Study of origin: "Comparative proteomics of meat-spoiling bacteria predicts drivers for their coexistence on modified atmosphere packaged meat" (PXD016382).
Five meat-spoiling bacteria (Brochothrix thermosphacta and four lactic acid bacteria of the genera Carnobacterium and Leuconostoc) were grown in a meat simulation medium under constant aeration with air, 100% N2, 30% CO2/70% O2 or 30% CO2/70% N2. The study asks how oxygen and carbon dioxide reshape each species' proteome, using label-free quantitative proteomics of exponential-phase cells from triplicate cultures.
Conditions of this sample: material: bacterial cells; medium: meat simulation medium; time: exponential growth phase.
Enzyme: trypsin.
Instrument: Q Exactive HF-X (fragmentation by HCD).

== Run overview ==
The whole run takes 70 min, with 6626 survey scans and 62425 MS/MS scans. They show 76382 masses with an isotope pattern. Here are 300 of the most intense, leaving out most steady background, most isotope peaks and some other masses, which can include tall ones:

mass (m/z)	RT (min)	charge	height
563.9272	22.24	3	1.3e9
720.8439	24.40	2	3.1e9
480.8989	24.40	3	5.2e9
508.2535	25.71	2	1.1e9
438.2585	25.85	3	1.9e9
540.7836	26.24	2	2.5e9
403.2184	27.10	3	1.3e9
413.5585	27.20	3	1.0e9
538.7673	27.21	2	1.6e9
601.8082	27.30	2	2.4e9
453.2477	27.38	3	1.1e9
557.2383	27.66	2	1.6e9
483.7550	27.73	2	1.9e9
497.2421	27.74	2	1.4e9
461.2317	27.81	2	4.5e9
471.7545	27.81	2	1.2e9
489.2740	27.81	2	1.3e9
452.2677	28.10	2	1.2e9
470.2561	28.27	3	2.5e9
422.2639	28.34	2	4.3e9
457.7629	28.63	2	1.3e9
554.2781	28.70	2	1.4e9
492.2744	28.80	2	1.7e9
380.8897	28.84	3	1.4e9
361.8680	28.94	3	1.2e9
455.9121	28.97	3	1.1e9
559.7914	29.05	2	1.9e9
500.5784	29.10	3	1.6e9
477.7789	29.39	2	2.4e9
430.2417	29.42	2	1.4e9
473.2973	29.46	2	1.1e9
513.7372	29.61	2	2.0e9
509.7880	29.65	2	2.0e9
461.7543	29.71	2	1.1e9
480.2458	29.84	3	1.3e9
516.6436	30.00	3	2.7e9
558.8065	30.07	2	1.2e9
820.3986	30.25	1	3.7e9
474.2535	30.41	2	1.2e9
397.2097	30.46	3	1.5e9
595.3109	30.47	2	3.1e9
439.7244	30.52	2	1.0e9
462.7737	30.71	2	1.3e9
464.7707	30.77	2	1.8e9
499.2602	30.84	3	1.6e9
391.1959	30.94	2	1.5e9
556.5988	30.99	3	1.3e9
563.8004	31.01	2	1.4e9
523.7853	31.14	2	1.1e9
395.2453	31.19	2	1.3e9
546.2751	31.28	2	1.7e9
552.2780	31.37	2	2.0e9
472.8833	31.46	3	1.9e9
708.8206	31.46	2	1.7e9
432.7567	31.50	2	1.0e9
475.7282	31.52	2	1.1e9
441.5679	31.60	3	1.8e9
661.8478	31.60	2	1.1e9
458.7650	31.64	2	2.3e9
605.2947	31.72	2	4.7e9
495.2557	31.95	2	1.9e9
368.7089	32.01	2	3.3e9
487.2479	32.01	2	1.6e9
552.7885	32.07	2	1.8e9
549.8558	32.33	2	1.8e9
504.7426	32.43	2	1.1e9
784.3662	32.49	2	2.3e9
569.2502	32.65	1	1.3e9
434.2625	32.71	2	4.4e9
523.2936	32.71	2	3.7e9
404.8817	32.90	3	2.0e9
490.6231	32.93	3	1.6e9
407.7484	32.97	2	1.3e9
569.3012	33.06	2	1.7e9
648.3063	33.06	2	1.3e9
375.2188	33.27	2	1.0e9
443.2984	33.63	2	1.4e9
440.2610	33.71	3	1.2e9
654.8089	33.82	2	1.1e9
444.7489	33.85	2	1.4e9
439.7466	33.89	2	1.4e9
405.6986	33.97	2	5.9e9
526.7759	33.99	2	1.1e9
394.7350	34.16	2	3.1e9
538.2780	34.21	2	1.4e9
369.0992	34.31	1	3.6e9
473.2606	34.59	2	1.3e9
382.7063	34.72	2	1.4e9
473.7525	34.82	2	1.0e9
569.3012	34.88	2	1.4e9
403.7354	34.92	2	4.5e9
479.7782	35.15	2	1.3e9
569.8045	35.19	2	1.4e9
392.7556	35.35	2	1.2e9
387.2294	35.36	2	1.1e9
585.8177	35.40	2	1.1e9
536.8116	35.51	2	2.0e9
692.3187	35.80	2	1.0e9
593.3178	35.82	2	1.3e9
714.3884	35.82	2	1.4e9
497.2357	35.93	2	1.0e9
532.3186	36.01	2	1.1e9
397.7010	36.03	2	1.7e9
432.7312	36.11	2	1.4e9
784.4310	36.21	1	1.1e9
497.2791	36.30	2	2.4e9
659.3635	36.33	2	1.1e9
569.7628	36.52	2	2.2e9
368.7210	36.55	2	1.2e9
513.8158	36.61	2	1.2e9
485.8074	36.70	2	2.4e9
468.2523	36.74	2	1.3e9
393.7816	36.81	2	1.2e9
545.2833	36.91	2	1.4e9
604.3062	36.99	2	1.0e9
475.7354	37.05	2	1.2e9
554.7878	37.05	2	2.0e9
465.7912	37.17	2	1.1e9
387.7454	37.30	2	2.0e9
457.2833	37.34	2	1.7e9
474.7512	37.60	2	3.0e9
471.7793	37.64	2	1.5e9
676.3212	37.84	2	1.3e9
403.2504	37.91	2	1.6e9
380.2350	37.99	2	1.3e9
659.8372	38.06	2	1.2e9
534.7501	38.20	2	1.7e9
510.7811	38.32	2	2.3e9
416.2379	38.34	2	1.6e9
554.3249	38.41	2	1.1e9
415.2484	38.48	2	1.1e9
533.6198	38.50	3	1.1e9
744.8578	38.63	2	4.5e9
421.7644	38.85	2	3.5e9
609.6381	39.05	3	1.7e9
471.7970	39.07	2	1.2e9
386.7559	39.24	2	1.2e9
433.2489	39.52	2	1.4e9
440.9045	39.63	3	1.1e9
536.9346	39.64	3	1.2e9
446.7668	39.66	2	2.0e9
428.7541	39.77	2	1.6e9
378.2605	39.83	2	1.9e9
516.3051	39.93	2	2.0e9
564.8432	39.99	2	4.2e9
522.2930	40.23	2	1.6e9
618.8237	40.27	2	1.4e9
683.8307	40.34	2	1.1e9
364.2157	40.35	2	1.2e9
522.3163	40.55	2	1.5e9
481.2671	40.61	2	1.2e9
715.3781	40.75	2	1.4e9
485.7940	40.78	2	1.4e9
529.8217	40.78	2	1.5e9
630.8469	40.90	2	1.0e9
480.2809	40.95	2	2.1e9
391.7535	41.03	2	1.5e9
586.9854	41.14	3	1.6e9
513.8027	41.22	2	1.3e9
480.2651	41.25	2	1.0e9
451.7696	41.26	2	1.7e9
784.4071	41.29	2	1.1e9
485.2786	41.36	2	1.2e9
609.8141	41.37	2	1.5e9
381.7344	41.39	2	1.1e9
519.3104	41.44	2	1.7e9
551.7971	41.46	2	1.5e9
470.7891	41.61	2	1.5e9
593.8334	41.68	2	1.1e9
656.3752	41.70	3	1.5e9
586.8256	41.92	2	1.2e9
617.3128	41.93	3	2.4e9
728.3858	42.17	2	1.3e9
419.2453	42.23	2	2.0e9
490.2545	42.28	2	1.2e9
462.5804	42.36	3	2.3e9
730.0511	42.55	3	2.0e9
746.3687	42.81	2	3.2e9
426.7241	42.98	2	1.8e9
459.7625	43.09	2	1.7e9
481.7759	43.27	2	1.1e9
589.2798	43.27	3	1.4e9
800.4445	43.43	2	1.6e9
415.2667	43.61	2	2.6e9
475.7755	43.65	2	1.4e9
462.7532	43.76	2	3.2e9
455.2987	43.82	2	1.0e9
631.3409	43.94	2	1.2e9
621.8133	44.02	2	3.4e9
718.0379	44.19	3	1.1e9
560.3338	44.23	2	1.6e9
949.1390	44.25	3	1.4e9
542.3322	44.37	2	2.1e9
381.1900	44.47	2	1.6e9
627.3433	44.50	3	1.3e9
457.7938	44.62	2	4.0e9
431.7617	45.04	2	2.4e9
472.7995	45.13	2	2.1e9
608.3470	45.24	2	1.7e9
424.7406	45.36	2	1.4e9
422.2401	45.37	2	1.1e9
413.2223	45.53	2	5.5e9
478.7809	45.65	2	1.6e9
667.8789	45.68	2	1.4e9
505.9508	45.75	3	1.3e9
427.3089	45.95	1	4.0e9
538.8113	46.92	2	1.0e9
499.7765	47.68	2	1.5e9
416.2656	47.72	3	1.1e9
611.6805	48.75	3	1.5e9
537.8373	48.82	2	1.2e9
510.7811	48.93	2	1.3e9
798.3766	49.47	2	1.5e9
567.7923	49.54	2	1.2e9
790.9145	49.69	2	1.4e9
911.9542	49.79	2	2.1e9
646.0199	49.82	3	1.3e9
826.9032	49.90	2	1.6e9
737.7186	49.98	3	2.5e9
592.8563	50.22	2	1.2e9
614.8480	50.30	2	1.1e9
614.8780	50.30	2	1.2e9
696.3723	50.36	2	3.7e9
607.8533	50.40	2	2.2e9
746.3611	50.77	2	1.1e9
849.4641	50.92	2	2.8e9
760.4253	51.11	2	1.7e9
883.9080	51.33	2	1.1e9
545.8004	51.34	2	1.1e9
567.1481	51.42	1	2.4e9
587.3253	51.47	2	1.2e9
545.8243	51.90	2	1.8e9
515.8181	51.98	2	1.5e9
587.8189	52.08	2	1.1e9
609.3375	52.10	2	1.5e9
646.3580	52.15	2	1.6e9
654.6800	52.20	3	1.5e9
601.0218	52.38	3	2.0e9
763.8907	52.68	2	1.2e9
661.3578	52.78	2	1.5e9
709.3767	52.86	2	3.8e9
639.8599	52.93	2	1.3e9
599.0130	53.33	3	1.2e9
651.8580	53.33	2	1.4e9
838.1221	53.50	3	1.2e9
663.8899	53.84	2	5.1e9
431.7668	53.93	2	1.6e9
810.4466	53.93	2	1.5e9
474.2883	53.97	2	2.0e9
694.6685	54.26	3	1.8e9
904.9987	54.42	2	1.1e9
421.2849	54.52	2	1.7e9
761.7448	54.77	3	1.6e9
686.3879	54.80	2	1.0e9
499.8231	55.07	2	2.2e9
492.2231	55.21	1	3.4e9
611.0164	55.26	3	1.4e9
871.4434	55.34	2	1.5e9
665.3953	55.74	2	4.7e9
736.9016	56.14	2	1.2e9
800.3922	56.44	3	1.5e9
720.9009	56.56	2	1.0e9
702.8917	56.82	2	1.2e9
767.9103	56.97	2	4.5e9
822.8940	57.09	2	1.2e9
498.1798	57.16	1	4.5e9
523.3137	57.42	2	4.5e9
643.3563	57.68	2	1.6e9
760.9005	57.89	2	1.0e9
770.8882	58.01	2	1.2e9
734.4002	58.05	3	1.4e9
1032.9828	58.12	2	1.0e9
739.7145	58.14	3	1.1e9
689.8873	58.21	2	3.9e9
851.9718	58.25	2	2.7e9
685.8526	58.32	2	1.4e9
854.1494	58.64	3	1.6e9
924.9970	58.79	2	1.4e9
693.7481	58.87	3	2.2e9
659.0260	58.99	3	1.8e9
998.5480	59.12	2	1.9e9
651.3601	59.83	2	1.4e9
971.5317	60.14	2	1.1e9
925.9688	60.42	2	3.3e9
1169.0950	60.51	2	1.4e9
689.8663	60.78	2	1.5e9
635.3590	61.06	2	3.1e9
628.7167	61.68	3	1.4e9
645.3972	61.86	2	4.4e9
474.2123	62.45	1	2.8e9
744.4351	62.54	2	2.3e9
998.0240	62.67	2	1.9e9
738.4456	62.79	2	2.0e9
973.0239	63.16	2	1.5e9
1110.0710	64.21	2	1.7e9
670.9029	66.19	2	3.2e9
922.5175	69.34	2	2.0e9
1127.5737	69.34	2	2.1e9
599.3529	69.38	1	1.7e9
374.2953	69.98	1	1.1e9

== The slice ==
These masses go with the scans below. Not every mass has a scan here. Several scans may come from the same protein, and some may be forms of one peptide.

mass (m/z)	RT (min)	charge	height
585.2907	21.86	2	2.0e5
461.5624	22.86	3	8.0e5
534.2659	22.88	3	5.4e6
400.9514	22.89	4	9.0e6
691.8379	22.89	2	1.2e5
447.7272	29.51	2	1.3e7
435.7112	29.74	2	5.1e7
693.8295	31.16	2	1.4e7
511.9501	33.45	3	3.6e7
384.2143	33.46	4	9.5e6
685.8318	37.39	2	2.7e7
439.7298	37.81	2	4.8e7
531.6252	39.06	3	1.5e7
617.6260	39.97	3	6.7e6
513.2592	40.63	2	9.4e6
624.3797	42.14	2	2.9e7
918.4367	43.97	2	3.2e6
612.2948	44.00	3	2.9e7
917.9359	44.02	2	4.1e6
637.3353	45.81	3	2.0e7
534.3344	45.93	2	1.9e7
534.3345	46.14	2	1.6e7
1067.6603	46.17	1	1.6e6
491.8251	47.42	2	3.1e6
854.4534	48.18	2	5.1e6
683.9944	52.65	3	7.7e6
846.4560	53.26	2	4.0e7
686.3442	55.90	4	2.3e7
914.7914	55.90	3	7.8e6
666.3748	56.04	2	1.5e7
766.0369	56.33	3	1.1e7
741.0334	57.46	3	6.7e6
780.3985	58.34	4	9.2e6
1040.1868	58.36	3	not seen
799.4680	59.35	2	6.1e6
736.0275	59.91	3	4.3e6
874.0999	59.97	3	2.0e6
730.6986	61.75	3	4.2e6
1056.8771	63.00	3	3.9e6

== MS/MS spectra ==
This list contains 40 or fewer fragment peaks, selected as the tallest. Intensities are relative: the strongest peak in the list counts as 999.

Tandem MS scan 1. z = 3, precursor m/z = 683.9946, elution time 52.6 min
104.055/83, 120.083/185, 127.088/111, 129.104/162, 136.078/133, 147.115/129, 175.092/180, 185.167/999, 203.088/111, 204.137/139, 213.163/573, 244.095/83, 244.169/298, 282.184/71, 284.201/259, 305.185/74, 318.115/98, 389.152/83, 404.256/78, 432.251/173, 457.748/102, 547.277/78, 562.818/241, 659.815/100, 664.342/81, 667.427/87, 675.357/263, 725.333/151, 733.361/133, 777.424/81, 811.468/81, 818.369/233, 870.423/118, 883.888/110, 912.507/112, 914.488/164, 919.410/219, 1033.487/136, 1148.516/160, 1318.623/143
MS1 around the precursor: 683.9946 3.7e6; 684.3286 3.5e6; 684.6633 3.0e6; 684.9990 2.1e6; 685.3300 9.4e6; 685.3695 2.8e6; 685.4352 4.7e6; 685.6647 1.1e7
Call: IVAMGEMGLDYHWDTSPK
Confidence in the match: confident
Protein: TatD family hydrolase (RAK27_11520, A0AAW9K7R4)
Annotated peaks:
104.055,imm. M
129.104,y1-H2O
136.078,imm. Y
147.115,y1
175.092,internal-AM-CO
185.167,a2
203.088,internal-AM
213.163,b2
244.169,y2
284.201,b3
318.115,internal-MGE
389.152,internal-AMGE
432.251,y4
547.277,y5
659.815,y11^2
725.333,y12^2
733.361,y6
818.369,y14^2
870.423,y7
883.888,y15^2
919.410,y16^2
1033.487,y8
1148.516,y9
1318.623,y11

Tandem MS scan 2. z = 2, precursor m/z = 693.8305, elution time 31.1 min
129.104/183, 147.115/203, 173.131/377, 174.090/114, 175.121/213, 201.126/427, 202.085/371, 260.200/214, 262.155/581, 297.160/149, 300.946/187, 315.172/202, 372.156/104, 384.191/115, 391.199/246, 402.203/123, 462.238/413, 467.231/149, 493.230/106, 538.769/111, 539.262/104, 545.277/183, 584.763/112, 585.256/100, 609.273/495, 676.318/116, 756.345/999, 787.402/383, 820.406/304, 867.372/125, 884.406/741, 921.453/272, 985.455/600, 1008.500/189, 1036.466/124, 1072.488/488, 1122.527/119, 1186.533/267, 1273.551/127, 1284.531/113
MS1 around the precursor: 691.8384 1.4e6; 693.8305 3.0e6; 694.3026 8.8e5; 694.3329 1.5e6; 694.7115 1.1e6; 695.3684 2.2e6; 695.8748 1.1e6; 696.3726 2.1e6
Call: LSNSTQFM[Oxidation]AESR
Confidence in the match: confident
Protein: Peptide chain release factor 3 (prfC, A0AAW9K0V8)
Annotated peaks:
173.131,a2
174.090,internal-SN-CO
175.121,y1
201.126,b2
202.085,internal-SN
262.155,y2
297.160,b3-H2O
315.172,b3
384.191,b4-H2O
391.199,y3
402.203,b4
462.238,y4
493.230,y8^2
545.277,y5-CH4SO
584.763,y10-H2O^2
585.256,y10-NH3^2
609.273,y5
756.345,y6
820.406,y7-CH4SO
867.372,y7-NH3
884.406,y7
921.453,y8-CH4SO
985.455,y8
1072.488,y9
1122.527,y10-CH4SO
1186.533,y10

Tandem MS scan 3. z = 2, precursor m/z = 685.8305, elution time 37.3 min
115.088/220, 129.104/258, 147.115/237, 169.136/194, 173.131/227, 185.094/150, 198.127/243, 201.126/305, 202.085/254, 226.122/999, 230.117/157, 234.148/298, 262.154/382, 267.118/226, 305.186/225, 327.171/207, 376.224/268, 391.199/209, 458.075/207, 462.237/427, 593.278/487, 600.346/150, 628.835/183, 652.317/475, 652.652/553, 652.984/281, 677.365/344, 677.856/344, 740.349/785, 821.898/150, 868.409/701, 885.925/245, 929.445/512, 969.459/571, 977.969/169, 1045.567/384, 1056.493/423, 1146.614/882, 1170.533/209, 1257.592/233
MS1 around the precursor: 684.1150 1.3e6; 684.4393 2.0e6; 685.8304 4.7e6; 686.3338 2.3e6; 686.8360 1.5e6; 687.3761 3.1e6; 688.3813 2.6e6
Compared with scan 2, the neutral mass is about 16.00 Da lighter. Shared peaks include that scan's b2, y2, y3 and y4. Moved by the same mass: that scan's y5 to 593.278, y6 to 740.349, y7 to 868.409, y8 to 969.459, y9 to 1056.493.
Call: LSNSTQFMAESR
Confidence in the match: confident
Protein: Peptide chain release factor 3 (prfC, A0AAW9K0V8)
Annotated peaks:
173.131,a2
201.126,b2
262.154,y2
391.199,y3
462.237,y4
593.278,y5
740.349,y6
868.409,y7
969.459,y8
1056.493,y9
1170.533,y10

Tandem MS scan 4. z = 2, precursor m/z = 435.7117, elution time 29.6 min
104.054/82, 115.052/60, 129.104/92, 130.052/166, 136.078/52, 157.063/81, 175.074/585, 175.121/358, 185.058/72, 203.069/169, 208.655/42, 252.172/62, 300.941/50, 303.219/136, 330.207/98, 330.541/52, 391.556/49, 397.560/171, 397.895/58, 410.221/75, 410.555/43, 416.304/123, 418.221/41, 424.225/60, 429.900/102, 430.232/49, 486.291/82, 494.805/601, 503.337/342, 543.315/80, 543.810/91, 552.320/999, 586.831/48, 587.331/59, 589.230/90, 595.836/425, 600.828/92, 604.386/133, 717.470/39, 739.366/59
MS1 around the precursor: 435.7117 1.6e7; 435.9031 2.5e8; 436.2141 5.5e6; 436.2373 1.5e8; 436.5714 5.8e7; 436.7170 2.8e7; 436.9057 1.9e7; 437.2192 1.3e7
Call: MNVSYEK
Confidence in the match: possible
Protein: Peptide chain release factor 3 (prfC, A0AAW9K0V8), if the peptide is right
Annotated peaks:
104.054,imm. M
136.078,imm. Y
739.366,y6

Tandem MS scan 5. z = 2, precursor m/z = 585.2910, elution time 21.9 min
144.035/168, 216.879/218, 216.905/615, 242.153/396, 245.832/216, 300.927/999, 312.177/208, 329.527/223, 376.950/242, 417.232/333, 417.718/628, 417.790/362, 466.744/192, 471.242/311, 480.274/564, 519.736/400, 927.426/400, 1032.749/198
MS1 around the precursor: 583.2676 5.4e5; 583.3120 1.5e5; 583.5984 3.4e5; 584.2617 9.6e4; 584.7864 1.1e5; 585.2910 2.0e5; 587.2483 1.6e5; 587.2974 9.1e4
Call: IQANM[Oxidation]DPAHR as its M+1 isotope
Confidence in the match: possible
Protein: Peptide chain release factor 3 (prfC, A0AAW9K0V8), if the peptide is right
Annotated peaks:
242.153,b2
312.177,y2
480.274,y4
927.426,y8

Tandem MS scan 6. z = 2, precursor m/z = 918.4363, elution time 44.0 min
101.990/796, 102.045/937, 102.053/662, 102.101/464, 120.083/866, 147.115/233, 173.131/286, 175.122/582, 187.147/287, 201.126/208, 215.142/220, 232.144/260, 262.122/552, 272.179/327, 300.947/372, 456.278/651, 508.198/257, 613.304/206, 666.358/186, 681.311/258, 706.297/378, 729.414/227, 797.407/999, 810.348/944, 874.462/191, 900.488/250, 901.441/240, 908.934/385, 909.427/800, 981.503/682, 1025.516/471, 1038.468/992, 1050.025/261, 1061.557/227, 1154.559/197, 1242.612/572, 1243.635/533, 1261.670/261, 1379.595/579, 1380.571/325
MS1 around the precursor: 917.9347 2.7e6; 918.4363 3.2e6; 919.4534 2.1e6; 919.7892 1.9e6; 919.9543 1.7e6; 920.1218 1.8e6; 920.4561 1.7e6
Call: WIRPEDLDENMSSSR as its M+1 isotope
Confidence in the match: probable
Protein: Peptide chain release factor 3 (prfC, A0AAW9K0V8)
Annotated peaks:
175.122,y1
272.179,a2
456.278,b3
681.311,y6
797.407,b6
810.348,y7
908.934,precursor-H2O^2
909.427,precursor-NH3^2
1025.516,b8
1038.468,y9
1154.559,b9
1379.595,y12

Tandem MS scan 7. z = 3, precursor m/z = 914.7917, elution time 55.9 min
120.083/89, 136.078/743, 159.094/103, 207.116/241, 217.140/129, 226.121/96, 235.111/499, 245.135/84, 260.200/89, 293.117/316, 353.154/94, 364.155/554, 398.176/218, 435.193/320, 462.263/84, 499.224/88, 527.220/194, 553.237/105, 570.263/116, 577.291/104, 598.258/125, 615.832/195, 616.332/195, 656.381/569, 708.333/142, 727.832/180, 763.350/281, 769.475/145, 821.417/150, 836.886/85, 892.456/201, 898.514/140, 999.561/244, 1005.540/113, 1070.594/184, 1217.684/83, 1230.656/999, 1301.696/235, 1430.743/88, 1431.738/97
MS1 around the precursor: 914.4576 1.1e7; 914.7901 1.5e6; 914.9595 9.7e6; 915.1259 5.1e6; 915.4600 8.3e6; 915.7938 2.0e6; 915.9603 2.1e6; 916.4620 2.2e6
Call: MLFDTHTHLNDEAFATEIPEAIAR
Confidence in the match: probable
Protein: TatD family hydrolase (RAK27_11520, A0AAW9K7R4)
Annotated peaks:
120.083,imm. F
217.140,a2
245.135,b2
364.155,internal-FDT
656.381,y6
727.832,b12^2
763.350,b13^2
836.886,b14^2
898.514,y8
999.561,y9
1070.594,y10

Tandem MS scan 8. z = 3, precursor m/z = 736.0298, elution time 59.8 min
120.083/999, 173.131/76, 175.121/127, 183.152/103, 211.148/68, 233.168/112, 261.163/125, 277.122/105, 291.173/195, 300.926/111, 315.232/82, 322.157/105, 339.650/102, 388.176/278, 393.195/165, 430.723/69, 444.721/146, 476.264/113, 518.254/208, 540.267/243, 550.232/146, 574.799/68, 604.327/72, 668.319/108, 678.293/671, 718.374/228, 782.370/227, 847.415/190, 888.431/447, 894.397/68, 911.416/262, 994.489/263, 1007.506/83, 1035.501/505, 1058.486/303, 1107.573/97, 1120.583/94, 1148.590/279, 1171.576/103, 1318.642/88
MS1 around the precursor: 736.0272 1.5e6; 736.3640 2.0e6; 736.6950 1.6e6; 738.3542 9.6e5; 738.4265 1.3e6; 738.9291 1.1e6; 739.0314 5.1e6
Call: DRYDQPLFLFENQFAM[Oxidation]R
Confidence in the match: confident
Protein: Peptide chain release factor 3 (prfC, A0AAW9K0V8)
Annotated peaks:
120.083,imm. F
175.121,y1
183.152,internal-PL-CO
211.148,internal-PL
233.168,internal-LF-CO
261.163,internal-LF
277.122,internal-FE
322.157,y2
339.650,b5^2
388.176,b6^2
393.195,y3
444.721,b7^2
476.264,y4-CH4SO
518.254,b8^2
540.267,y4
550.232,b4
574.799,b9^2
604.327,y5-CH4SO
678.293,b5
718.374,y6-CH4SO
782.370,y6
847.415,y7-CH4SO
888.431,b7
894.397,y7-NH3
911.416,y7
994.489,y8-CH4SO
1007.506,a8
1035.501,b8
1058.486,y8
1107.573,y9-CH4SO
1148.590,b9
1171.576,y9
1318.642,y10

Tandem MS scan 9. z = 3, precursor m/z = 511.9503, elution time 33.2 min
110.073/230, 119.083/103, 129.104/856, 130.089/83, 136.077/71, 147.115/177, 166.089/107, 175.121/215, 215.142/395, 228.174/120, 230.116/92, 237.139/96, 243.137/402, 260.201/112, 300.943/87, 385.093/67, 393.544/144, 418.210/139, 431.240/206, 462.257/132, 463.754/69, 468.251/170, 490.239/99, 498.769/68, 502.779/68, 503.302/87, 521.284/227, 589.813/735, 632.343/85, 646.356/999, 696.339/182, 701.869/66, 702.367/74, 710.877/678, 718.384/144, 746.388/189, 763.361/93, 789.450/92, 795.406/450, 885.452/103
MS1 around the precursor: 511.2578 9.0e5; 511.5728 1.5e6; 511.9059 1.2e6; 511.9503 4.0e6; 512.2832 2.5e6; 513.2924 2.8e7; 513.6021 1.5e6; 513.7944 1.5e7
Call: IEIHRPEQLGGER
Confidence in the match: confident
Protein: Peptide chain release factor 3 (prfC, A0AAW9K0V8)
Annotated peaks:
110.073,imm. H
175.121,y1
215.142,a2
243.137,b2
393.544,y10^3
418.210,y4
431.240,y11^3
468.251,internal-PEQL
521.284,y9^2
589.813,y10^2
646.356,y11^2
701.869,y12-H2O^2
702.367,y12-NH3^2
710.877,y12^2
885.452,y8

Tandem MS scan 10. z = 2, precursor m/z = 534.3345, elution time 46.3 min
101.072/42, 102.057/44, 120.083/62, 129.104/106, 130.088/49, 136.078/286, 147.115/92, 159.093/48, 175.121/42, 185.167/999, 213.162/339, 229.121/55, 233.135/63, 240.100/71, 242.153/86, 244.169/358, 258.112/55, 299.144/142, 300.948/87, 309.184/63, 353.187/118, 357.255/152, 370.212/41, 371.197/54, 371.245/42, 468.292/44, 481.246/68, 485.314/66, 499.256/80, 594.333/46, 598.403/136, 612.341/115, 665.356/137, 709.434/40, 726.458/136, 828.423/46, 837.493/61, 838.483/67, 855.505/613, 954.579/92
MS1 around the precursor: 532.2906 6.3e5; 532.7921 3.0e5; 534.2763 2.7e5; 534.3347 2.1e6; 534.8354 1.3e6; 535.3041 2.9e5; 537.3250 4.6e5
Call: LVEQLQLPK
Confidence in the match: confident
Protein: TatD family hydrolase (RAK27_11520, A0AAW9K7R4)
Annotated peaks:
101.072,imm. Q
102.057,imm. E
129.104,y1-H2O
130.088,y1-NH3
147.115,y1
185.167,a2
213.162,b2
229.121,internal-VE
240.100,internal-EQ-H2O
242.153,internal-QL
244.169,y2
258.112,internal-EQ
353.187,internal-EQL-H2O
357.255,y3
370.212,internal-QLQ
371.197,internal-EQL
468.292,y4-NH3
485.314,y4
499.256,internal-EQLQ
598.403,y5
709.434,y6-NH3
726.458,y6
837.493,y7-H2O
838.483,y7-NH3
855.505,y7
954.579,y8

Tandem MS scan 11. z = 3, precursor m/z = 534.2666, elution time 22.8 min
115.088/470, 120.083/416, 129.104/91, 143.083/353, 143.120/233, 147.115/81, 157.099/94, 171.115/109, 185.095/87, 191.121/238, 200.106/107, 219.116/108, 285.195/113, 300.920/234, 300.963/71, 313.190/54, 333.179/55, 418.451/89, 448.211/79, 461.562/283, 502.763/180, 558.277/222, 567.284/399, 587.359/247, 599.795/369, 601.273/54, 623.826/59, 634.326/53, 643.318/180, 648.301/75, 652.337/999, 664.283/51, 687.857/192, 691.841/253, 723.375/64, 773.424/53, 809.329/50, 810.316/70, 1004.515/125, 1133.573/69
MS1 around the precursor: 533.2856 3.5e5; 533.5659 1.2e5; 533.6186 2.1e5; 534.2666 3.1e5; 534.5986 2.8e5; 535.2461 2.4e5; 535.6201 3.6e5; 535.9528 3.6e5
Call: FAPSPTAHKTDDGEK
Confidence in the match: probable
Protein: Peptide chain release factor 3 (prfC, A0AAW9K0V8)
Annotated peaks:
120.083,imm. F
129.104,y1-H2O
147.115,y1
191.121,a2
219.116,b2
333.179,y3
448.211,y4
461.562,y13^3
599.795,y11^2
643.318,y12^2
664.283,y6
691.841,y13^2

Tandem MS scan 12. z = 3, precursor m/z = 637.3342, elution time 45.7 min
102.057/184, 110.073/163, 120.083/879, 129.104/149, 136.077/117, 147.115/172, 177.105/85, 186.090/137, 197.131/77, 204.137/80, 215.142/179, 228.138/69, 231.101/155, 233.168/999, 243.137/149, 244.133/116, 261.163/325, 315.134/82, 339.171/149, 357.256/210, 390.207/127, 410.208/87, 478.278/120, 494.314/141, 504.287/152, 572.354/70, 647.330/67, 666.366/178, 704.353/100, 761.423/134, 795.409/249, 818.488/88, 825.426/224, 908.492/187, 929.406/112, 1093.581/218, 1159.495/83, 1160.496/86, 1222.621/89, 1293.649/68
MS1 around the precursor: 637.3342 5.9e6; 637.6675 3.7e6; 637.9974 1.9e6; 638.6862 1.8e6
Call: FIELNAEGQIEGDHPIK
Confidence in the match: confident
Protein: Peptide chain release factor 3 (prfC, A0AAW9K0V8)
Annotated peaks:
102.057,imm. E
110.073,imm. H
120.083,imm. F
129.104,y1-H2O
147.115,y1
186.090,internal-NA
215.142,internal-IE-CO
228.138,internal-LN
233.168,a2
243.137,internal-IE
261.163,b2
315.134,internal-NAE
357.256,y3
390.207,b3
494.314,y4
647.330,y12^2
666.366,y6
704.353,y13^2
795.409,y7
825.426,y15^2
908.492,y8
1093.581,y10
1222.621,y11
1293.649,y12

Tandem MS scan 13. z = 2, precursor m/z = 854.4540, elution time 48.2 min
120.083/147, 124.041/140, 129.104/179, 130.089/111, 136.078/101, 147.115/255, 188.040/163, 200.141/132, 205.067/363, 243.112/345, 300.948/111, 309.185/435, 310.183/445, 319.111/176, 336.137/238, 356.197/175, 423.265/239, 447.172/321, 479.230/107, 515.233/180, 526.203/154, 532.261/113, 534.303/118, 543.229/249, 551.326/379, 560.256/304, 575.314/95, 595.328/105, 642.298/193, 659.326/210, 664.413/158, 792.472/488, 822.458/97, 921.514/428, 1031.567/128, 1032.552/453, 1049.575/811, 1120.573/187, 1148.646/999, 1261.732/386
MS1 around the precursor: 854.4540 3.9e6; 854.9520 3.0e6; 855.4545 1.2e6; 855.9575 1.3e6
Call: GM[Oxidation]NQLVQEGAIQLYK
Confidence in the match: confident
Protein: Peptide chain release factor 3 (prfC, A0AAW9K0V8)
Annotated peaks:
129.104,y1-H2O
130.089,y1-NH3
136.078,imm. Y
147.115,y1
205.067,b2
243.112,internal-NQ
310.183,y2
319.111,b3
356.197,internal-NQL
423.265,y3
447.172,b4
532.261,a5
534.303,y4-NH3
543.229,b5-NH3
551.326,y4
560.256,b5
595.328,b6-CH4SO
642.298,b6-NH3
659.326,b6
664.413,y5
792.472,y7
921.514,y8
1031.567,y9-H2O
1032.552,y9-NH3
1049.575,y9
1148.646,y10
1261.732,y11

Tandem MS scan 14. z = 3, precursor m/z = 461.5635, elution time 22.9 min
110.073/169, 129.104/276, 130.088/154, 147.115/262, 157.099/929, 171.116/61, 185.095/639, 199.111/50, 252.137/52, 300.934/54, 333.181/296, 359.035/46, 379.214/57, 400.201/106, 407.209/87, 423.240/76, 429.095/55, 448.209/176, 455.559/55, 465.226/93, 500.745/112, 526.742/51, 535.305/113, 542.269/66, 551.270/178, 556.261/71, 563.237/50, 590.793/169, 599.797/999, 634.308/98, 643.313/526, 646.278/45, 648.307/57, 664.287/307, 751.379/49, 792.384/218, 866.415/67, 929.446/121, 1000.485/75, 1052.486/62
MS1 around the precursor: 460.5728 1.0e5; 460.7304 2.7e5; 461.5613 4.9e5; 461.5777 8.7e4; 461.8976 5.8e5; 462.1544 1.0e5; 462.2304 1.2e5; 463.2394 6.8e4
Compared with scan 11, the neutral mass is about 218.11 Da lighter. The two peak together, so the shorter may have broken off the longer in the ion source. Shared peaks include that scan's y1, y3, y4, y6, y11^2 and y12^2.
Call: PSPTAHKTDDGEK
Confidence in the match: confident
Protein: Peptide chain release factor 3 (prfC, A0AAW9K0V8)
Annotated peaks:
110.073,imm. H
129.104,y1-H2O
130.088,y1-NH3
147.115,y1
157.099,a2
171.116,internal-PT-CO
185.095,b2
199.111,internal-PT
333.181,y3
400.201,y11^3
407.209,internal-PTAH
448.209,y4
455.559,precursor-H2O^3
465.226,y8^2
500.745,y9^2
535.305,internal-PTAHK
542.269,y10-H2O^2
551.270,y10^2
563.237,y5
590.793,y11-H2O^2
599.797,y11^2
634.308,y12-H2O^2
643.313,y12^2
646.278,y6-H2O
664.287,y6
792.384,y7
929.446,y8
1000.485,y9

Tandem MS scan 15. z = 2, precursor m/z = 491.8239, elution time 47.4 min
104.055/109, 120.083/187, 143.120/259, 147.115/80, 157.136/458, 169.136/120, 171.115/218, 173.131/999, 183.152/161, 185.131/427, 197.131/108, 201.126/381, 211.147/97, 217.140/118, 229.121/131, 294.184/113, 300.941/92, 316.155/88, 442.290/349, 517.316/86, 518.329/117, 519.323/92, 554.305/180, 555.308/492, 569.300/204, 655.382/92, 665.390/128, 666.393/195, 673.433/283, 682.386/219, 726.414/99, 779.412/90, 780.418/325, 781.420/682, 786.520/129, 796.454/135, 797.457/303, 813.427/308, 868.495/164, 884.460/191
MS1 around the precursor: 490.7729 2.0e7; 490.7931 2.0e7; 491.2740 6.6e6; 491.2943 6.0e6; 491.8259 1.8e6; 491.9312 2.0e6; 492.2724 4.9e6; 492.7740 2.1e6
Call: VPITVVIGGK
Confidence in the match: probable
Protein: 2-C-methyl-D-erythritol 4-phosphate cytidylyltransferase (ispD, A0AAW9K708)
Annotated peaks:
147.115,y1
169.136,a2
197.131,b2
442.290,y9^2
673.433,y7
786.520,y8

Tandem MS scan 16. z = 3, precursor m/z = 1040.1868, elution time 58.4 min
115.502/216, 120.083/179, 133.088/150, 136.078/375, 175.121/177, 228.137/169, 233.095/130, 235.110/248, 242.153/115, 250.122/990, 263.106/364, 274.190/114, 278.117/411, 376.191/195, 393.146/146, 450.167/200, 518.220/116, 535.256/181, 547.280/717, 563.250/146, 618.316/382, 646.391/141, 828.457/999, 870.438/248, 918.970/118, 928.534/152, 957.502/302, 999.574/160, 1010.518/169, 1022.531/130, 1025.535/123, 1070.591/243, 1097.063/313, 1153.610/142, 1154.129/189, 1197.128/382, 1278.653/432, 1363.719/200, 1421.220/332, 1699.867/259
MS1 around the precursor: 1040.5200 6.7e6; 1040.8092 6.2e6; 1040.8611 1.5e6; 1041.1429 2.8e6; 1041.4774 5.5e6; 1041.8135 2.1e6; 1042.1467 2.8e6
Call: NYDGLYSIIGWHPTEAYLYTDKIEEK
Confidence in the match: probable
Protein: TatD family hydrolase (RAK27_11520, A0AAW9K7R4)
Annotated peaks:
136.078,imm. Y
235.110,internal-AY
250.122,a2
278.117,b2
393.146,b3
450.167,b4
535.256,a5
563.250,b5
646.391,y5
918.970,y15^2
1025.535,y8
1097.063,y18^2
1153.610,y19^2
1197.128,y20^2
1278.653,y21^2
1363.719,y23^2
1421.220,y24^2
1699.867,y14

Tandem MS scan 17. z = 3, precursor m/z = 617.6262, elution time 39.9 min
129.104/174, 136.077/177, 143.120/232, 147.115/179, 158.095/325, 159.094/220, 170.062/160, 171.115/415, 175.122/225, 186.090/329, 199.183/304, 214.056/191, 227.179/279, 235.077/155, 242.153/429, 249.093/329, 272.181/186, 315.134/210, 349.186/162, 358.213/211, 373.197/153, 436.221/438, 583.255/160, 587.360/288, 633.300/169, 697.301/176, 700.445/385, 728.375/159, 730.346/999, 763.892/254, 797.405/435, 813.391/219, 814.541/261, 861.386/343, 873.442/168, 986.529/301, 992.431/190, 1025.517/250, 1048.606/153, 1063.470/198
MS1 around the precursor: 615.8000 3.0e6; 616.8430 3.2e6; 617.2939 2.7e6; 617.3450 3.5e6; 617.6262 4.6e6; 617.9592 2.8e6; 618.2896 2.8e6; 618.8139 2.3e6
Call: WIRPEDLDENM[Oxidation]SSSR
Confidence in the match: confident
Protein: Peptide chain release factor 3 (prfC, A0AAW9K0V8)
Annotated peaks:
158.095,y1-NH3
159.094,imm. W
175.122,y1
272.181,a2
349.186,y3
436.221,y4
583.255,y5
633.300,y6-CH4SO
697.301,y6
797.405,b6
1025.517,b8

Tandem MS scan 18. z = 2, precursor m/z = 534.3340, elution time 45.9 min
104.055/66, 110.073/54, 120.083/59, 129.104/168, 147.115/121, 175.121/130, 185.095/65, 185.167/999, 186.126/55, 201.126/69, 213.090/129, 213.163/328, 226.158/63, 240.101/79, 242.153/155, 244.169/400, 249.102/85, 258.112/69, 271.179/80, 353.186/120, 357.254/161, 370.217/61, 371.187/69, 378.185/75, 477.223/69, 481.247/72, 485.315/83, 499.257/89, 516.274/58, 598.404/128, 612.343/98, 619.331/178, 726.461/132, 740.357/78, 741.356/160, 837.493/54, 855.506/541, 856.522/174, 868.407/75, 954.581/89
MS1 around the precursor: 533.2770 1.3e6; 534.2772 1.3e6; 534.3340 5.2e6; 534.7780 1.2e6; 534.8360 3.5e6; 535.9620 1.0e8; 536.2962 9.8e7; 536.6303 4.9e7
Same precursor as scan 10 and at about the same time. Shared peaks include scan 10's y1, y2, y3, y4, y5, y6, y7 and y8.
Call: LVEQLQLPK
Confidence in the match: confident
Protein: TatD family hydrolase (RAK27_11520, A0AAW9K7R4)
Annotated peaks:
129.104,y1-H2O
147.115,y1
185.167,a2
213.163,b2
226.158,y2-H2O
240.101,internal-EQ-H2O
242.153,internal-QL
244.169,y2
258.112,internal-EQ
357.254,y3
485.315,y4
499.257,internal-EQLQ
598.404,y5
726.461,y6
837.493,y7-H2O
855.506,y7
954.581,y8

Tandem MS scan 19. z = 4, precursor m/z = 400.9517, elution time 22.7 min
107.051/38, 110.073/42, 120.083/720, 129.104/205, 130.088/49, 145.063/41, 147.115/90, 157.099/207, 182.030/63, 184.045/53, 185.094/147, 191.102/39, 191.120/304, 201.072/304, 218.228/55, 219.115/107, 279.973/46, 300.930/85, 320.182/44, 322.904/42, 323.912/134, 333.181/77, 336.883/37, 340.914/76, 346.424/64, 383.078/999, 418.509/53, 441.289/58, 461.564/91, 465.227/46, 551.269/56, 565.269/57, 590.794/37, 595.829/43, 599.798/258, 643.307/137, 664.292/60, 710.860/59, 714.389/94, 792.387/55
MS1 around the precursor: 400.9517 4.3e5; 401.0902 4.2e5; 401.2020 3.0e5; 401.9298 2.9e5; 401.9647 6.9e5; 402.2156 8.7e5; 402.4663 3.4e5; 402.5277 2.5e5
The same neutral mass as scan 11, at another charge and at about the same time. Recurring here: scan 11's b2, y1, y3, y6, y11^2, y12^2 and y13^3.
Call: FAPSPTAHKTDDGEK
Confidence in the match: confident
Protein: Peptide chain release factor 3 (prfC, A0AAW9K0V8)
Annotated peaks:
110.073,imm. H
120.083,imm. F
129.104,y1-H2O
130.088,y1-NH3
147.115,y1
157.099,internal-PS-CO
185.094,internal-PS
191.120,a2
219.115,b2
333.181,y3
346.424,y13^4
461.564,y13^3
465.227,y8^2
551.269,y10^2
590.794,y11-H2O^2
599.798,y11^2
643.307,y12^2
664.292,y6
792.387,y7

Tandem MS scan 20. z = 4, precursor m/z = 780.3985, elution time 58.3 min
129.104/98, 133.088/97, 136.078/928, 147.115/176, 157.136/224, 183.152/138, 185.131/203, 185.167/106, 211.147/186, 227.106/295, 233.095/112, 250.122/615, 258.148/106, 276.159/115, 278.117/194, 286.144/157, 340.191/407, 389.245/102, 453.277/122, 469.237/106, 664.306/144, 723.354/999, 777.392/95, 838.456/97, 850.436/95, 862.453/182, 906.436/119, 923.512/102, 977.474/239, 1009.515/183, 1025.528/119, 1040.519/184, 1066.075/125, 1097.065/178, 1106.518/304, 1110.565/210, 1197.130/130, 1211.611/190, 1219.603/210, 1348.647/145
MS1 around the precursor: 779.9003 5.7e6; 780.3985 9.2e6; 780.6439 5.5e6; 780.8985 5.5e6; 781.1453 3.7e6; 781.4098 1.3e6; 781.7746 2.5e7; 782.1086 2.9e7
The same neutral mass as scan 16, in a different charge state and at about the same time. The peaks in common include scan 16's b2, y8, y18^2 and y20^2.
Call: NYDGLYSIIGWHPTEAYLYTDKIEEK
Confidence in the match: probable
Protein: TatD family hydrolase (RAK27_11520, A0AAW9K7R4)
Annotated peaks:
129.104,y1-H2O
136.078,imm. Y
147.115,y1
250.122,a2
258.148,y2-H2O
276.159,y2
278.117,b2
286.144,internal-DGL
850.436,y14^2
1025.528,y8
1040.519,y17^2
1097.065,y18^2
1197.130,y20^2
Probable co-eluting peptide: IPEIEAEIAEMADK (2+), giving b2 211.147, b3 340.191, b4 453.277, y6 664.306, y7 777.392, y8 906.436, y9 977.474, y10 1106.518, y11 1219.603, y12 1348.647

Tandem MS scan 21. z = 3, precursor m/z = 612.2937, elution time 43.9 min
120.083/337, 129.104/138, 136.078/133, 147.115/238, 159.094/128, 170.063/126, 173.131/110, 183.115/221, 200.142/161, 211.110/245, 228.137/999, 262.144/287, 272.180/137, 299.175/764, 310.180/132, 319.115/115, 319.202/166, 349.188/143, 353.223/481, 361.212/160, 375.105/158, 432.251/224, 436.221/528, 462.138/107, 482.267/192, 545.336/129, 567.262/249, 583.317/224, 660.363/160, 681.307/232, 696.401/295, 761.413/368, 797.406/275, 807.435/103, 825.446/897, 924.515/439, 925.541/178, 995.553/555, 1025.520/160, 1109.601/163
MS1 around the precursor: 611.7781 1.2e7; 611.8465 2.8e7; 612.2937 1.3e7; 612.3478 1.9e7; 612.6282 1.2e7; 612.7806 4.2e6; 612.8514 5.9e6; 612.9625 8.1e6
Against scan 17, this peptide measures about 16.00 Da lighter. The peaks in common include that scan's b6, b8, y3 and y4. Moved by the same mass: that scan's y5 to 567.262, y6 to 681.307.
Call: WIRPEDLDENMSSSR
Confidence in the match: probable
Protein: Peptide chain release factor 3 (prfC, A0AAW9K0V8)
Annotated peaks:
159.094,imm. W
272.180,a2
349.188,y3
436.221,y4
567.262,y5
681.307,y6
797.406,b6
1025.520,b8

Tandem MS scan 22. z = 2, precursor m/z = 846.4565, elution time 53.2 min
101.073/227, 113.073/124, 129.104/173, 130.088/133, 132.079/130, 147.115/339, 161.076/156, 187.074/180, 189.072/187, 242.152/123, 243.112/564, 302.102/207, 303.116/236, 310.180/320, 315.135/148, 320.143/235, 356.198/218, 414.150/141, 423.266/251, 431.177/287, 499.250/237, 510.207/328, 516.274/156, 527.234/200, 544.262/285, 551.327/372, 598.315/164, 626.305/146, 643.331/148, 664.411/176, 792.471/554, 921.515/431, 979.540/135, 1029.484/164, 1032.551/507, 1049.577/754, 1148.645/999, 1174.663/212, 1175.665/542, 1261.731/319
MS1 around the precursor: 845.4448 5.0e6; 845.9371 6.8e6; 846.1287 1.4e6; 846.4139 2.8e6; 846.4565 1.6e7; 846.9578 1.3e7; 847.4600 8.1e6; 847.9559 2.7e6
Compared with scan 13, this peptide measures about 15.99 Da lighter. Recurring here: scan 13's y3, y4, y5, y7, y8, y9, y10 and y11. Shifted by that mass: scan 13's b2 to 189.072, b3 to 303.116, b4 to 431.177, b5 to 544.262, b6 to 643.331.
Call: GMNQLVQEGAIQLYK
Confidence in the match: confident
Protein: Peptide chain release factor 3 (prfC, A0AAW9K0V8)
Annotated peaks:
101.073,imm. Q
129.104,y1-H2O
130.088,y1-NH3
147.115,y1
161.076,a2
187.074,internal-EG
189.072,b2
242.152,internal-QL
243.112,internal-NQ
303.116,b3
310.180,y2
315.135,internal-QEG
356.198,internal-NQL
414.150,b4-NH3
423.266,y3
431.177,b4
527.234,b5-NH3
544.262,b5
551.327,y4
626.305,b6-NH3
643.331,b6
664.411,y5
792.471,y7
921.515,y8
1032.551,y9-NH3
1049.577,y9
1148.645,y10
1261.731,y11

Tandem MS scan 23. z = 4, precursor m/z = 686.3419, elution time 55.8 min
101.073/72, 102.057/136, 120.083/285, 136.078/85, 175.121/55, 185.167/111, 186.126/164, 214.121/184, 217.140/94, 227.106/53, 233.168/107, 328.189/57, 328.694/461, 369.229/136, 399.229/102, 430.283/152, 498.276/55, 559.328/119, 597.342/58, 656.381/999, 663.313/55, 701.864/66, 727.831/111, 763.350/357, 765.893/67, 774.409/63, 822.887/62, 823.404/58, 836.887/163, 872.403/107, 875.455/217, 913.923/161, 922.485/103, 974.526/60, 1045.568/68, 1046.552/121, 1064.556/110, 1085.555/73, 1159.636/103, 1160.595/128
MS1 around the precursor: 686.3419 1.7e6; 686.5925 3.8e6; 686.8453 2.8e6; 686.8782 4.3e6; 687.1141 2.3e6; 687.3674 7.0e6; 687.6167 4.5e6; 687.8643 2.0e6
Same neutral mass as scan 7, at another charge and at about the same time. Recurring here: scan 7's b12^2, b13^2, b14^2 and y6.
Call: MLFDTHTHLNDEAFATEIPEAIAR
Confidence in the match: probable
Protein: TatD family hydrolase (RAK27_11520, A0AAW9K7R4)
Annotated peaks:
102.057,imm. E
120.083,imm. F
175.121,y1
217.140,a2
227.106,internal-PE
328.694,y6^2
430.283,y4
559.328,y5
656.381,y6
663.313,b11^2
727.831,b12^2
763.350,b13^2
836.887,b14^2
872.403,b15^2
913.923,b16-H2O^2

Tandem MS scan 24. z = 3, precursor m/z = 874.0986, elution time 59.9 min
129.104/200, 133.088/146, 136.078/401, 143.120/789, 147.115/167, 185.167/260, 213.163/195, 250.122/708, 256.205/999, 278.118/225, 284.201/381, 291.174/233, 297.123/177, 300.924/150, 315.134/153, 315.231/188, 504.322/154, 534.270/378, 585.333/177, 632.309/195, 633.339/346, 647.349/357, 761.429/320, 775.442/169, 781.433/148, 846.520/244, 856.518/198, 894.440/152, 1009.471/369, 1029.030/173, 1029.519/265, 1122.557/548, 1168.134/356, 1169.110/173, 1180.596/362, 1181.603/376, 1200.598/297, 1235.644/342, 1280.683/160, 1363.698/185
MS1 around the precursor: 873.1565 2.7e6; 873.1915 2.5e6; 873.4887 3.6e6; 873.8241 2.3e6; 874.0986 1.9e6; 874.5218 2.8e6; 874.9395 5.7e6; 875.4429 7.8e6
Call: no reliable match

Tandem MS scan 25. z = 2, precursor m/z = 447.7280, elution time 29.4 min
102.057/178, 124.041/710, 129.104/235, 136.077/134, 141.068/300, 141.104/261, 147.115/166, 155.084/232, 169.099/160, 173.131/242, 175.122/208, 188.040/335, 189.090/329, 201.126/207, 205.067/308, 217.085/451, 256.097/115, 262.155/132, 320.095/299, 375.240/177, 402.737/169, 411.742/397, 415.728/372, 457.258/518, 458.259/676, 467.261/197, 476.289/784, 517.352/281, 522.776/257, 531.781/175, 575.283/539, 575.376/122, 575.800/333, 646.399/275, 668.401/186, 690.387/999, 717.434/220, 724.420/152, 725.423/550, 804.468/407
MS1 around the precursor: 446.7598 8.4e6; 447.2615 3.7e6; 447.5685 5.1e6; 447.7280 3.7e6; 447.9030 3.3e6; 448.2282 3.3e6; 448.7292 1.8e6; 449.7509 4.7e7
Call: GM[Oxidation]DVTLSR
Confidence in the match: confident
Protein: Peptide chain release factor 3 (prfC, A0AAW9K0V8)
Annotated peaks:
141.068,b2-CH4SO
175.122,y1
205.067,b2
256.097,b3-CH4SO
262.155,y2
320.095,b3
375.240,y3
415.728,precursor-CH4SO^2
476.289,y4
690.387,y6

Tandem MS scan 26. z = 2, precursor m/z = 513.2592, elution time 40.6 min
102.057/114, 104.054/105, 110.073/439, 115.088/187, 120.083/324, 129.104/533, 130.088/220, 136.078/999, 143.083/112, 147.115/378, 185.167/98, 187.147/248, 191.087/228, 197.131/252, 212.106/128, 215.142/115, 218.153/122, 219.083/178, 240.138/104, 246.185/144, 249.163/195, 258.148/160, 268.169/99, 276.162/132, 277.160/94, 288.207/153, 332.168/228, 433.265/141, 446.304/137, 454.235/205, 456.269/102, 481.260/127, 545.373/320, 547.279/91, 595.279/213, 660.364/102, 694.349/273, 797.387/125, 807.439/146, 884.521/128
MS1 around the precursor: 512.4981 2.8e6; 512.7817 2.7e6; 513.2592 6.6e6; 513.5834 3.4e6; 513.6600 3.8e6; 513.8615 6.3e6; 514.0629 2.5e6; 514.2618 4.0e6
Call: M[Oxidation]AIVGFDEK
Confidence in the match: confident
Protein: TatD family hydrolase (RAK27_11520, A0AAW9K7R4)
Annotated peaks:
102.057,imm. E
104.054,imm. M
120.083,imm. F
129.104,y1-H2O
130.088,y1-NH3
147.115,y1
191.087,a2
219.083,b2
258.148,y2-H2O
268.169,b3-CH4SO
276.162,y2
332.168,b3
481.260,precursor-CH4SO^2
595.279,y5
694.349,y6
807.439,y7

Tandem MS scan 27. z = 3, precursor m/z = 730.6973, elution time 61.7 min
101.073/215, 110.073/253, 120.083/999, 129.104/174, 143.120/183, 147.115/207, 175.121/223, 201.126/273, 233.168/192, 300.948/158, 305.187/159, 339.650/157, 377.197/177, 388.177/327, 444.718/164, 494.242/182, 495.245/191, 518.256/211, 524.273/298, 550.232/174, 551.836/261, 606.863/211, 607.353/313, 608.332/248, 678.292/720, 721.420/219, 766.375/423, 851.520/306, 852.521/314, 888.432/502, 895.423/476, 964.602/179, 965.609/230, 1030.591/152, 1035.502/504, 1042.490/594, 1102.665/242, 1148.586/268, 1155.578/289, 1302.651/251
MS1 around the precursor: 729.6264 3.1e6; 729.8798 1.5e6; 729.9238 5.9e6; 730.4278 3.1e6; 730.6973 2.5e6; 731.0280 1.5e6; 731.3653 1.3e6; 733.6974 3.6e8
Relative to scan 8, this peptide measures about 16.00 Da lighter. Recurring here: that scan's b5^2, b6^2, b7, b7^2, b8, b8^2, b9 and y1. Moved by the same mass: that scan's y3 to 377.197, y4 to 524.273, y6 to 766.375, y7 to 895.423, y8 to 1042.490.
Call: DRYDQPLFLFENQFAMR
Confidence in the match: confident
Protein: Peptide chain release factor 3 (prfC, A0AAW9K0V8)
Annotated peaks:
101.073,imm. Q
120.083,imm. F
175.121,y1
339.650,b5^2
377.197,y3
388.177,b6^2
444.718,b7^2
518.256,b8^2
524.273,y4
550.232,b4
678.292,b5
766.375,y6
888.432,b7
895.423,y7
1035.502,b8
1042.490,y8
1148.586,b9
1155.578,y9
1302.651,y10

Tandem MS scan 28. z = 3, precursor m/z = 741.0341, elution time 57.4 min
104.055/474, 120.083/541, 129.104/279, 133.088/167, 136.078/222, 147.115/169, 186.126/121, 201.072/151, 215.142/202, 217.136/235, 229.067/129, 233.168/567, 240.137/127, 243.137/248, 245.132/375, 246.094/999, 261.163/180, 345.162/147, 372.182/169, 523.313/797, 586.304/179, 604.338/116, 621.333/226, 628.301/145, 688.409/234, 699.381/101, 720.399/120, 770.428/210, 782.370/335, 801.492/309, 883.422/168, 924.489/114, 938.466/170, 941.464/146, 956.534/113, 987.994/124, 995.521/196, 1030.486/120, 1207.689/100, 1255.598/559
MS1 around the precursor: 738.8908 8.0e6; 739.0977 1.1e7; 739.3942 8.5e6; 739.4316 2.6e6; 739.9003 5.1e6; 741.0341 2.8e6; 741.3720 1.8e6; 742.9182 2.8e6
Call: MNVSYEKLPQFTPEMFMK as its M+1 isotope
Confidence in the match: probable
Protein: Peptide chain release factor 3 (prfC, A0AAW9K0V8)
Annotated peaks:
104.055,imm. M
120.083,imm. F
129.104,y1-H2O
136.078,imm. Y
147.115,y1
229.067,b2-NH3
246.094,b2
345.162,b3
628.301,y10^2
782.370,y6
883.422,y7
938.466,y15^2
987.994,y16^2
1030.486,y8
1255.598,y10

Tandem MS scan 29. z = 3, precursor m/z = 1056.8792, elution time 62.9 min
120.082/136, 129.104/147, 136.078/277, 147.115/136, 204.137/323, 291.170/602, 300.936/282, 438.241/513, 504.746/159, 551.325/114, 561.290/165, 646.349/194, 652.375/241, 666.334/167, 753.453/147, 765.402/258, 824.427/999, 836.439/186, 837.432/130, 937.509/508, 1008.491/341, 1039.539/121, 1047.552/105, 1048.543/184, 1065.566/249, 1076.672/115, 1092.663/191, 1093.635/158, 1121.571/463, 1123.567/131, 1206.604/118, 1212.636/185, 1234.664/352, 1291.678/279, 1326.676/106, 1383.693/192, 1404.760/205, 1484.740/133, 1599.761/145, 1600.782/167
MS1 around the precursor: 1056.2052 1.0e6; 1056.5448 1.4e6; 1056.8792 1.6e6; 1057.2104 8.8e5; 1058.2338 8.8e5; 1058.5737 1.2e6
Call: ETVQHAVAGDIIGLYDTGNFQIGDTLFSGK as its M+2 isotope
Confidence in the match: confident
Protein: Peptide chain release factor 3 (prfC, A0AAW9K0V8)
Annotated peaks:
120.082,imm. F
129.104,y1-H2O
136.078,imm. Y
147.115,y1
204.137,y2
291.170,y3
438.241,y4
504.746,b10^2
551.325,y5
561.290,b11^2
646.349,b13^2
652.375,y6
666.334,b6
765.402,b7
824.427,y8
836.439,b8
937.509,y9
1008.491,b10
1047.552,y10-H2O
1048.543,y10-NH3
1065.566,y10
1121.571,b11
1212.636,y11
1234.664,b12
1291.678,b13
1326.676,y12
1383.693,y13
1404.760,b14
1484.740,y14
1599.761,y15

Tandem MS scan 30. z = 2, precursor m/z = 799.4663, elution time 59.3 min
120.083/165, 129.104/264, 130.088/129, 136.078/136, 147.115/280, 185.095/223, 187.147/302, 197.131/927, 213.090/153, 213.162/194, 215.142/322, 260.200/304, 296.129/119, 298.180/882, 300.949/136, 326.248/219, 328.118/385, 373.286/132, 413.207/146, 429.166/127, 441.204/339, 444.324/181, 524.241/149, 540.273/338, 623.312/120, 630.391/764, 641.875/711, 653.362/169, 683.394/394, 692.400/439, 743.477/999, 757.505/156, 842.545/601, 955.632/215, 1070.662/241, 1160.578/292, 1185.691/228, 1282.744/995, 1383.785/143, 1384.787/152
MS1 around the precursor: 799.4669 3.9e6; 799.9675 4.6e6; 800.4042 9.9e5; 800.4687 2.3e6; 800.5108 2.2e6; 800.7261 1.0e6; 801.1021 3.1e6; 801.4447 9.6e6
Call: LTTPDDLVIGEAILK
Confidence in the match: confident
Protein: 2-C-methyl-D-erythritol 4-phosphate cytidylyltransferase (ispD, A0AAW9K708)
Annotated peaks:
129.104,y1-H2O
130.088,y1-NH3
147.115,y1
185.095,internal-PD-CO
187.147,a2
197.131,b2-H2O
213.090,internal-PD
213.162,internal-LV
215.142,b2
260.200,y2
298.180,b3-H2O
326.248,internal-LVI
328.118,internal-PDD
373.286,y3
429.166,internal-TPDD
441.204,internal-PDDL
444.324,y4
540.273,internal-PDDLV
630.391,y6
641.875,y12^2
653.362,internal-PDDLVI
683.394,y13-H2O^2
692.400,y13^2
743.477,y7
842.545,y8
955.632,y9
1070.662,y10
1185.691,y11
1282.744,y12
1383.785,y13
1384.787,y13 isotope

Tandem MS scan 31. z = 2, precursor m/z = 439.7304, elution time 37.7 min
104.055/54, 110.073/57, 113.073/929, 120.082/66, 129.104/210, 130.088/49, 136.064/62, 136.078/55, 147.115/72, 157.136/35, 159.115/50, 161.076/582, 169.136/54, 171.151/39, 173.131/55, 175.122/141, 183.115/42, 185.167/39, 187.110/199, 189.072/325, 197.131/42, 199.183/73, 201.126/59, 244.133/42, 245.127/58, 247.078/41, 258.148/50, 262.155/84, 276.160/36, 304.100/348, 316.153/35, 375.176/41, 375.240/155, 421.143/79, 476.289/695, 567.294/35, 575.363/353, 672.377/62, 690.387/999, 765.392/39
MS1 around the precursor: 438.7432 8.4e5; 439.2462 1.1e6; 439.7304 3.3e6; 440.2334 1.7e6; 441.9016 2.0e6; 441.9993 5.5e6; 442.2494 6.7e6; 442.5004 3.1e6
Against scan 25, the neutral mass is about 16.00 Da lighter. The peaks in common include scan 25's y1, y2, y3, y4 and y6. Moved by the same mass: scan 25's b2 to 189.072, b3 to 304.100.
Call: GMDVTLSR
Confidence in the match: confident
Protein: Peptide chain release factor 3 (prfC, A0AAW9K0V8)
Annotated peaks:
104.055,imm. M
161.076,a2
173.131,internal-VT-CO
175.122,y1
183.115,internal-VT-H2O
189.072,b2
201.126,internal-VT
245.127,y2-NH3
247.078,internal-MD
262.155,y2
304.100,b3
316.153,internal-DVT
375.240,y3
476.289,y4
575.363,y5
672.377,y6-H2O
690.387,y6

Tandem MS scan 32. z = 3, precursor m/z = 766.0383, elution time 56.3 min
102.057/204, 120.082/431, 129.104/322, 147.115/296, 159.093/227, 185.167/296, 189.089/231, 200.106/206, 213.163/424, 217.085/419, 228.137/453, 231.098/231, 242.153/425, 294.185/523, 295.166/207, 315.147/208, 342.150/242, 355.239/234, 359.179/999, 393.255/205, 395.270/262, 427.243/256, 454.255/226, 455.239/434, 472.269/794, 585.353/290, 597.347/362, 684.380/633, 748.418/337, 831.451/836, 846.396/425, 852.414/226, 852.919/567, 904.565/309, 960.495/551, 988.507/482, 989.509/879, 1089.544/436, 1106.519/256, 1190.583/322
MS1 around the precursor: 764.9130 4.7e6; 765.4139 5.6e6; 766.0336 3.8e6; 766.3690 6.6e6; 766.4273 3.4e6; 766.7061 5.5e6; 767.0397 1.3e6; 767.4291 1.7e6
Call: TDDGEKISPYTEEFSGFVFK
Confidence in the match: confident
Protein: Peptide chain release factor 3 (prfC, A0AAW9K0V8)
Annotated peaks:
102.057,imm. E
120.082,imm. F
129.104,y1-H2O
147.115,y1
189.089,a2
217.085,b2
294.185,y2
393.255,y3
597.347,y5
684.380,y6
831.451,y7
846.396,b8
960.495,y8
1089.544,y9
1106.519,b10
1190.583,y10

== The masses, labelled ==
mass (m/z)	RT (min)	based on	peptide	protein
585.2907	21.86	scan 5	IQANM[Oxidation]DPAHR as its M+1 isotope (uncertain)	prfC, if the peptide is right
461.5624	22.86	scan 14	PSPTAHKTDDGEK	prfC
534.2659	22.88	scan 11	FAPSPTAHKTDDGEK	prfC
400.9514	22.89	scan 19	FAPSPTAHKTDDGEK	prfC
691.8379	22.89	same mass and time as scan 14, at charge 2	PSPTAHKTDDGEK	prfC
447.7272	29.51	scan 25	GM[Oxidation]DVTLSR	prfC
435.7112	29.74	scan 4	MNVSYEK (uncertain)	prfC, if the peptide is right
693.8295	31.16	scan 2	LSNSTQFM[Oxidation]AESR	prfC
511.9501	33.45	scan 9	IEIHRPEQLGGER	prfC
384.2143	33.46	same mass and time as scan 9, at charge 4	IEIHRPEQLGGER	prfC
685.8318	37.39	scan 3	LSNSTQFMAESR	prfC
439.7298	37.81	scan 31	GMDVTLSR	prfC
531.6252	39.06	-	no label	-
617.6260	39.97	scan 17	WIRPEDLDENM[Oxidation]SSSR	prfC
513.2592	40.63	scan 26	M[Oxidation]AIVGFDEK	TatD family hydrolase (A0AAW9K7R4)
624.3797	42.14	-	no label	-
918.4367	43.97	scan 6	WIRPEDLDENMSSSR as its M+1 isotope	prfC
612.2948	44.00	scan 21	WIRPEDLDENMSSSR	prfC
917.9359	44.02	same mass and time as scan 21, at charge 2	WIRPEDLDENMSSSR	prfC
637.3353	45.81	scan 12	FIELNAEGQIEGDHPIK	prfC
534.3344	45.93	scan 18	LVEQLQLPK	TatD family hydrolase (A0AAW9K7R4)
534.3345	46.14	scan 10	LVEQLQLPK	TatD family hydrolase (A0AAW9K7R4)
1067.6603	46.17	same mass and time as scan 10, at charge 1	LVEQLQLPK	TatD family hydrolase (A0AAW9K7R4)
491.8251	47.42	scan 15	VPITVVIGGK	ispD
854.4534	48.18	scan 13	GM[Oxidation]NQLVQEGAIQLYK	prfC
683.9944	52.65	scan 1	IVAMGEMGLDYHWDTSPK	TatD family hydrolase (A0AAW9K7R4)
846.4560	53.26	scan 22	GMNQLVQEGAIQLYK	prfC
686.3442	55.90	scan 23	MLFDTHTHLNDEAFATEIPEAIAR	TatD family hydrolase (A0AAW9K7R4)
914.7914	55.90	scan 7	MLFDTHTHLNDEAFATEIPEAIAR	TatD family hydrolase (A0AAW9K7R4)
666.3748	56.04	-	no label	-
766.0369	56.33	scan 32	TDDGEKISPYTEEFSGFVFK	prfC
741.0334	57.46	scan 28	MNVSYEKLPQFTPEMFMK as its M+1 isotope	prfC
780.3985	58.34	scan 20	NYDGLYSIIGWHPTEAYLYTDKIEEK	TatD family hydrolase (A0AAW9K7R4)
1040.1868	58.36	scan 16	NYDGLYSIIGWHPTEAYLYTDKIEEK	TatD family hydrolase (A0AAW9K7R4)
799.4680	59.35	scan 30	LTTPDDLVIGEAILK	ispD
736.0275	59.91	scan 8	DRYDQPLFLFENQFAM[Oxidation]R	prfC
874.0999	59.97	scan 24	no label	-
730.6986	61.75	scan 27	DRYDQPLFLFENQFAMR	prfC
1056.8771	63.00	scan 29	ETVQHAVAGDIIGLYDTGNFQIGDTLFSGK as its M+2 isotope	prfC

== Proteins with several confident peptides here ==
- Scans 1, 7, 10, 16, 18, 20, 23 and 26: 5 peptides of TatD family hydrolase (RAK27_11520, A0AAW9K7R4). These scans cover residues 1-24, 33-41 and 52-104 of its 255 residues.
- Scans 2, 3, 6, 8, 9, 11, 12, 13, 14, 17, 19, 21, 22, 25, 27, 28, 29, 31 and 32: 12 peptides of Peptide chain release factor 3 (prfC, A0AAW9K0V8). These scans cover residues 189-218, 274-302, 328-335, 342-401, 416-430, 474-488 and 494-510 of its 525 residues. Scans 4 and 5 may belong here too.
- Scans 15 and 30: 2 peptides of 2-C-methyl-D-erythritol 4-phosphate cytidylyltransferase (ispD, A0AAW9K708). These scans cover residues 74-83 and 212-226 of its 232 residues.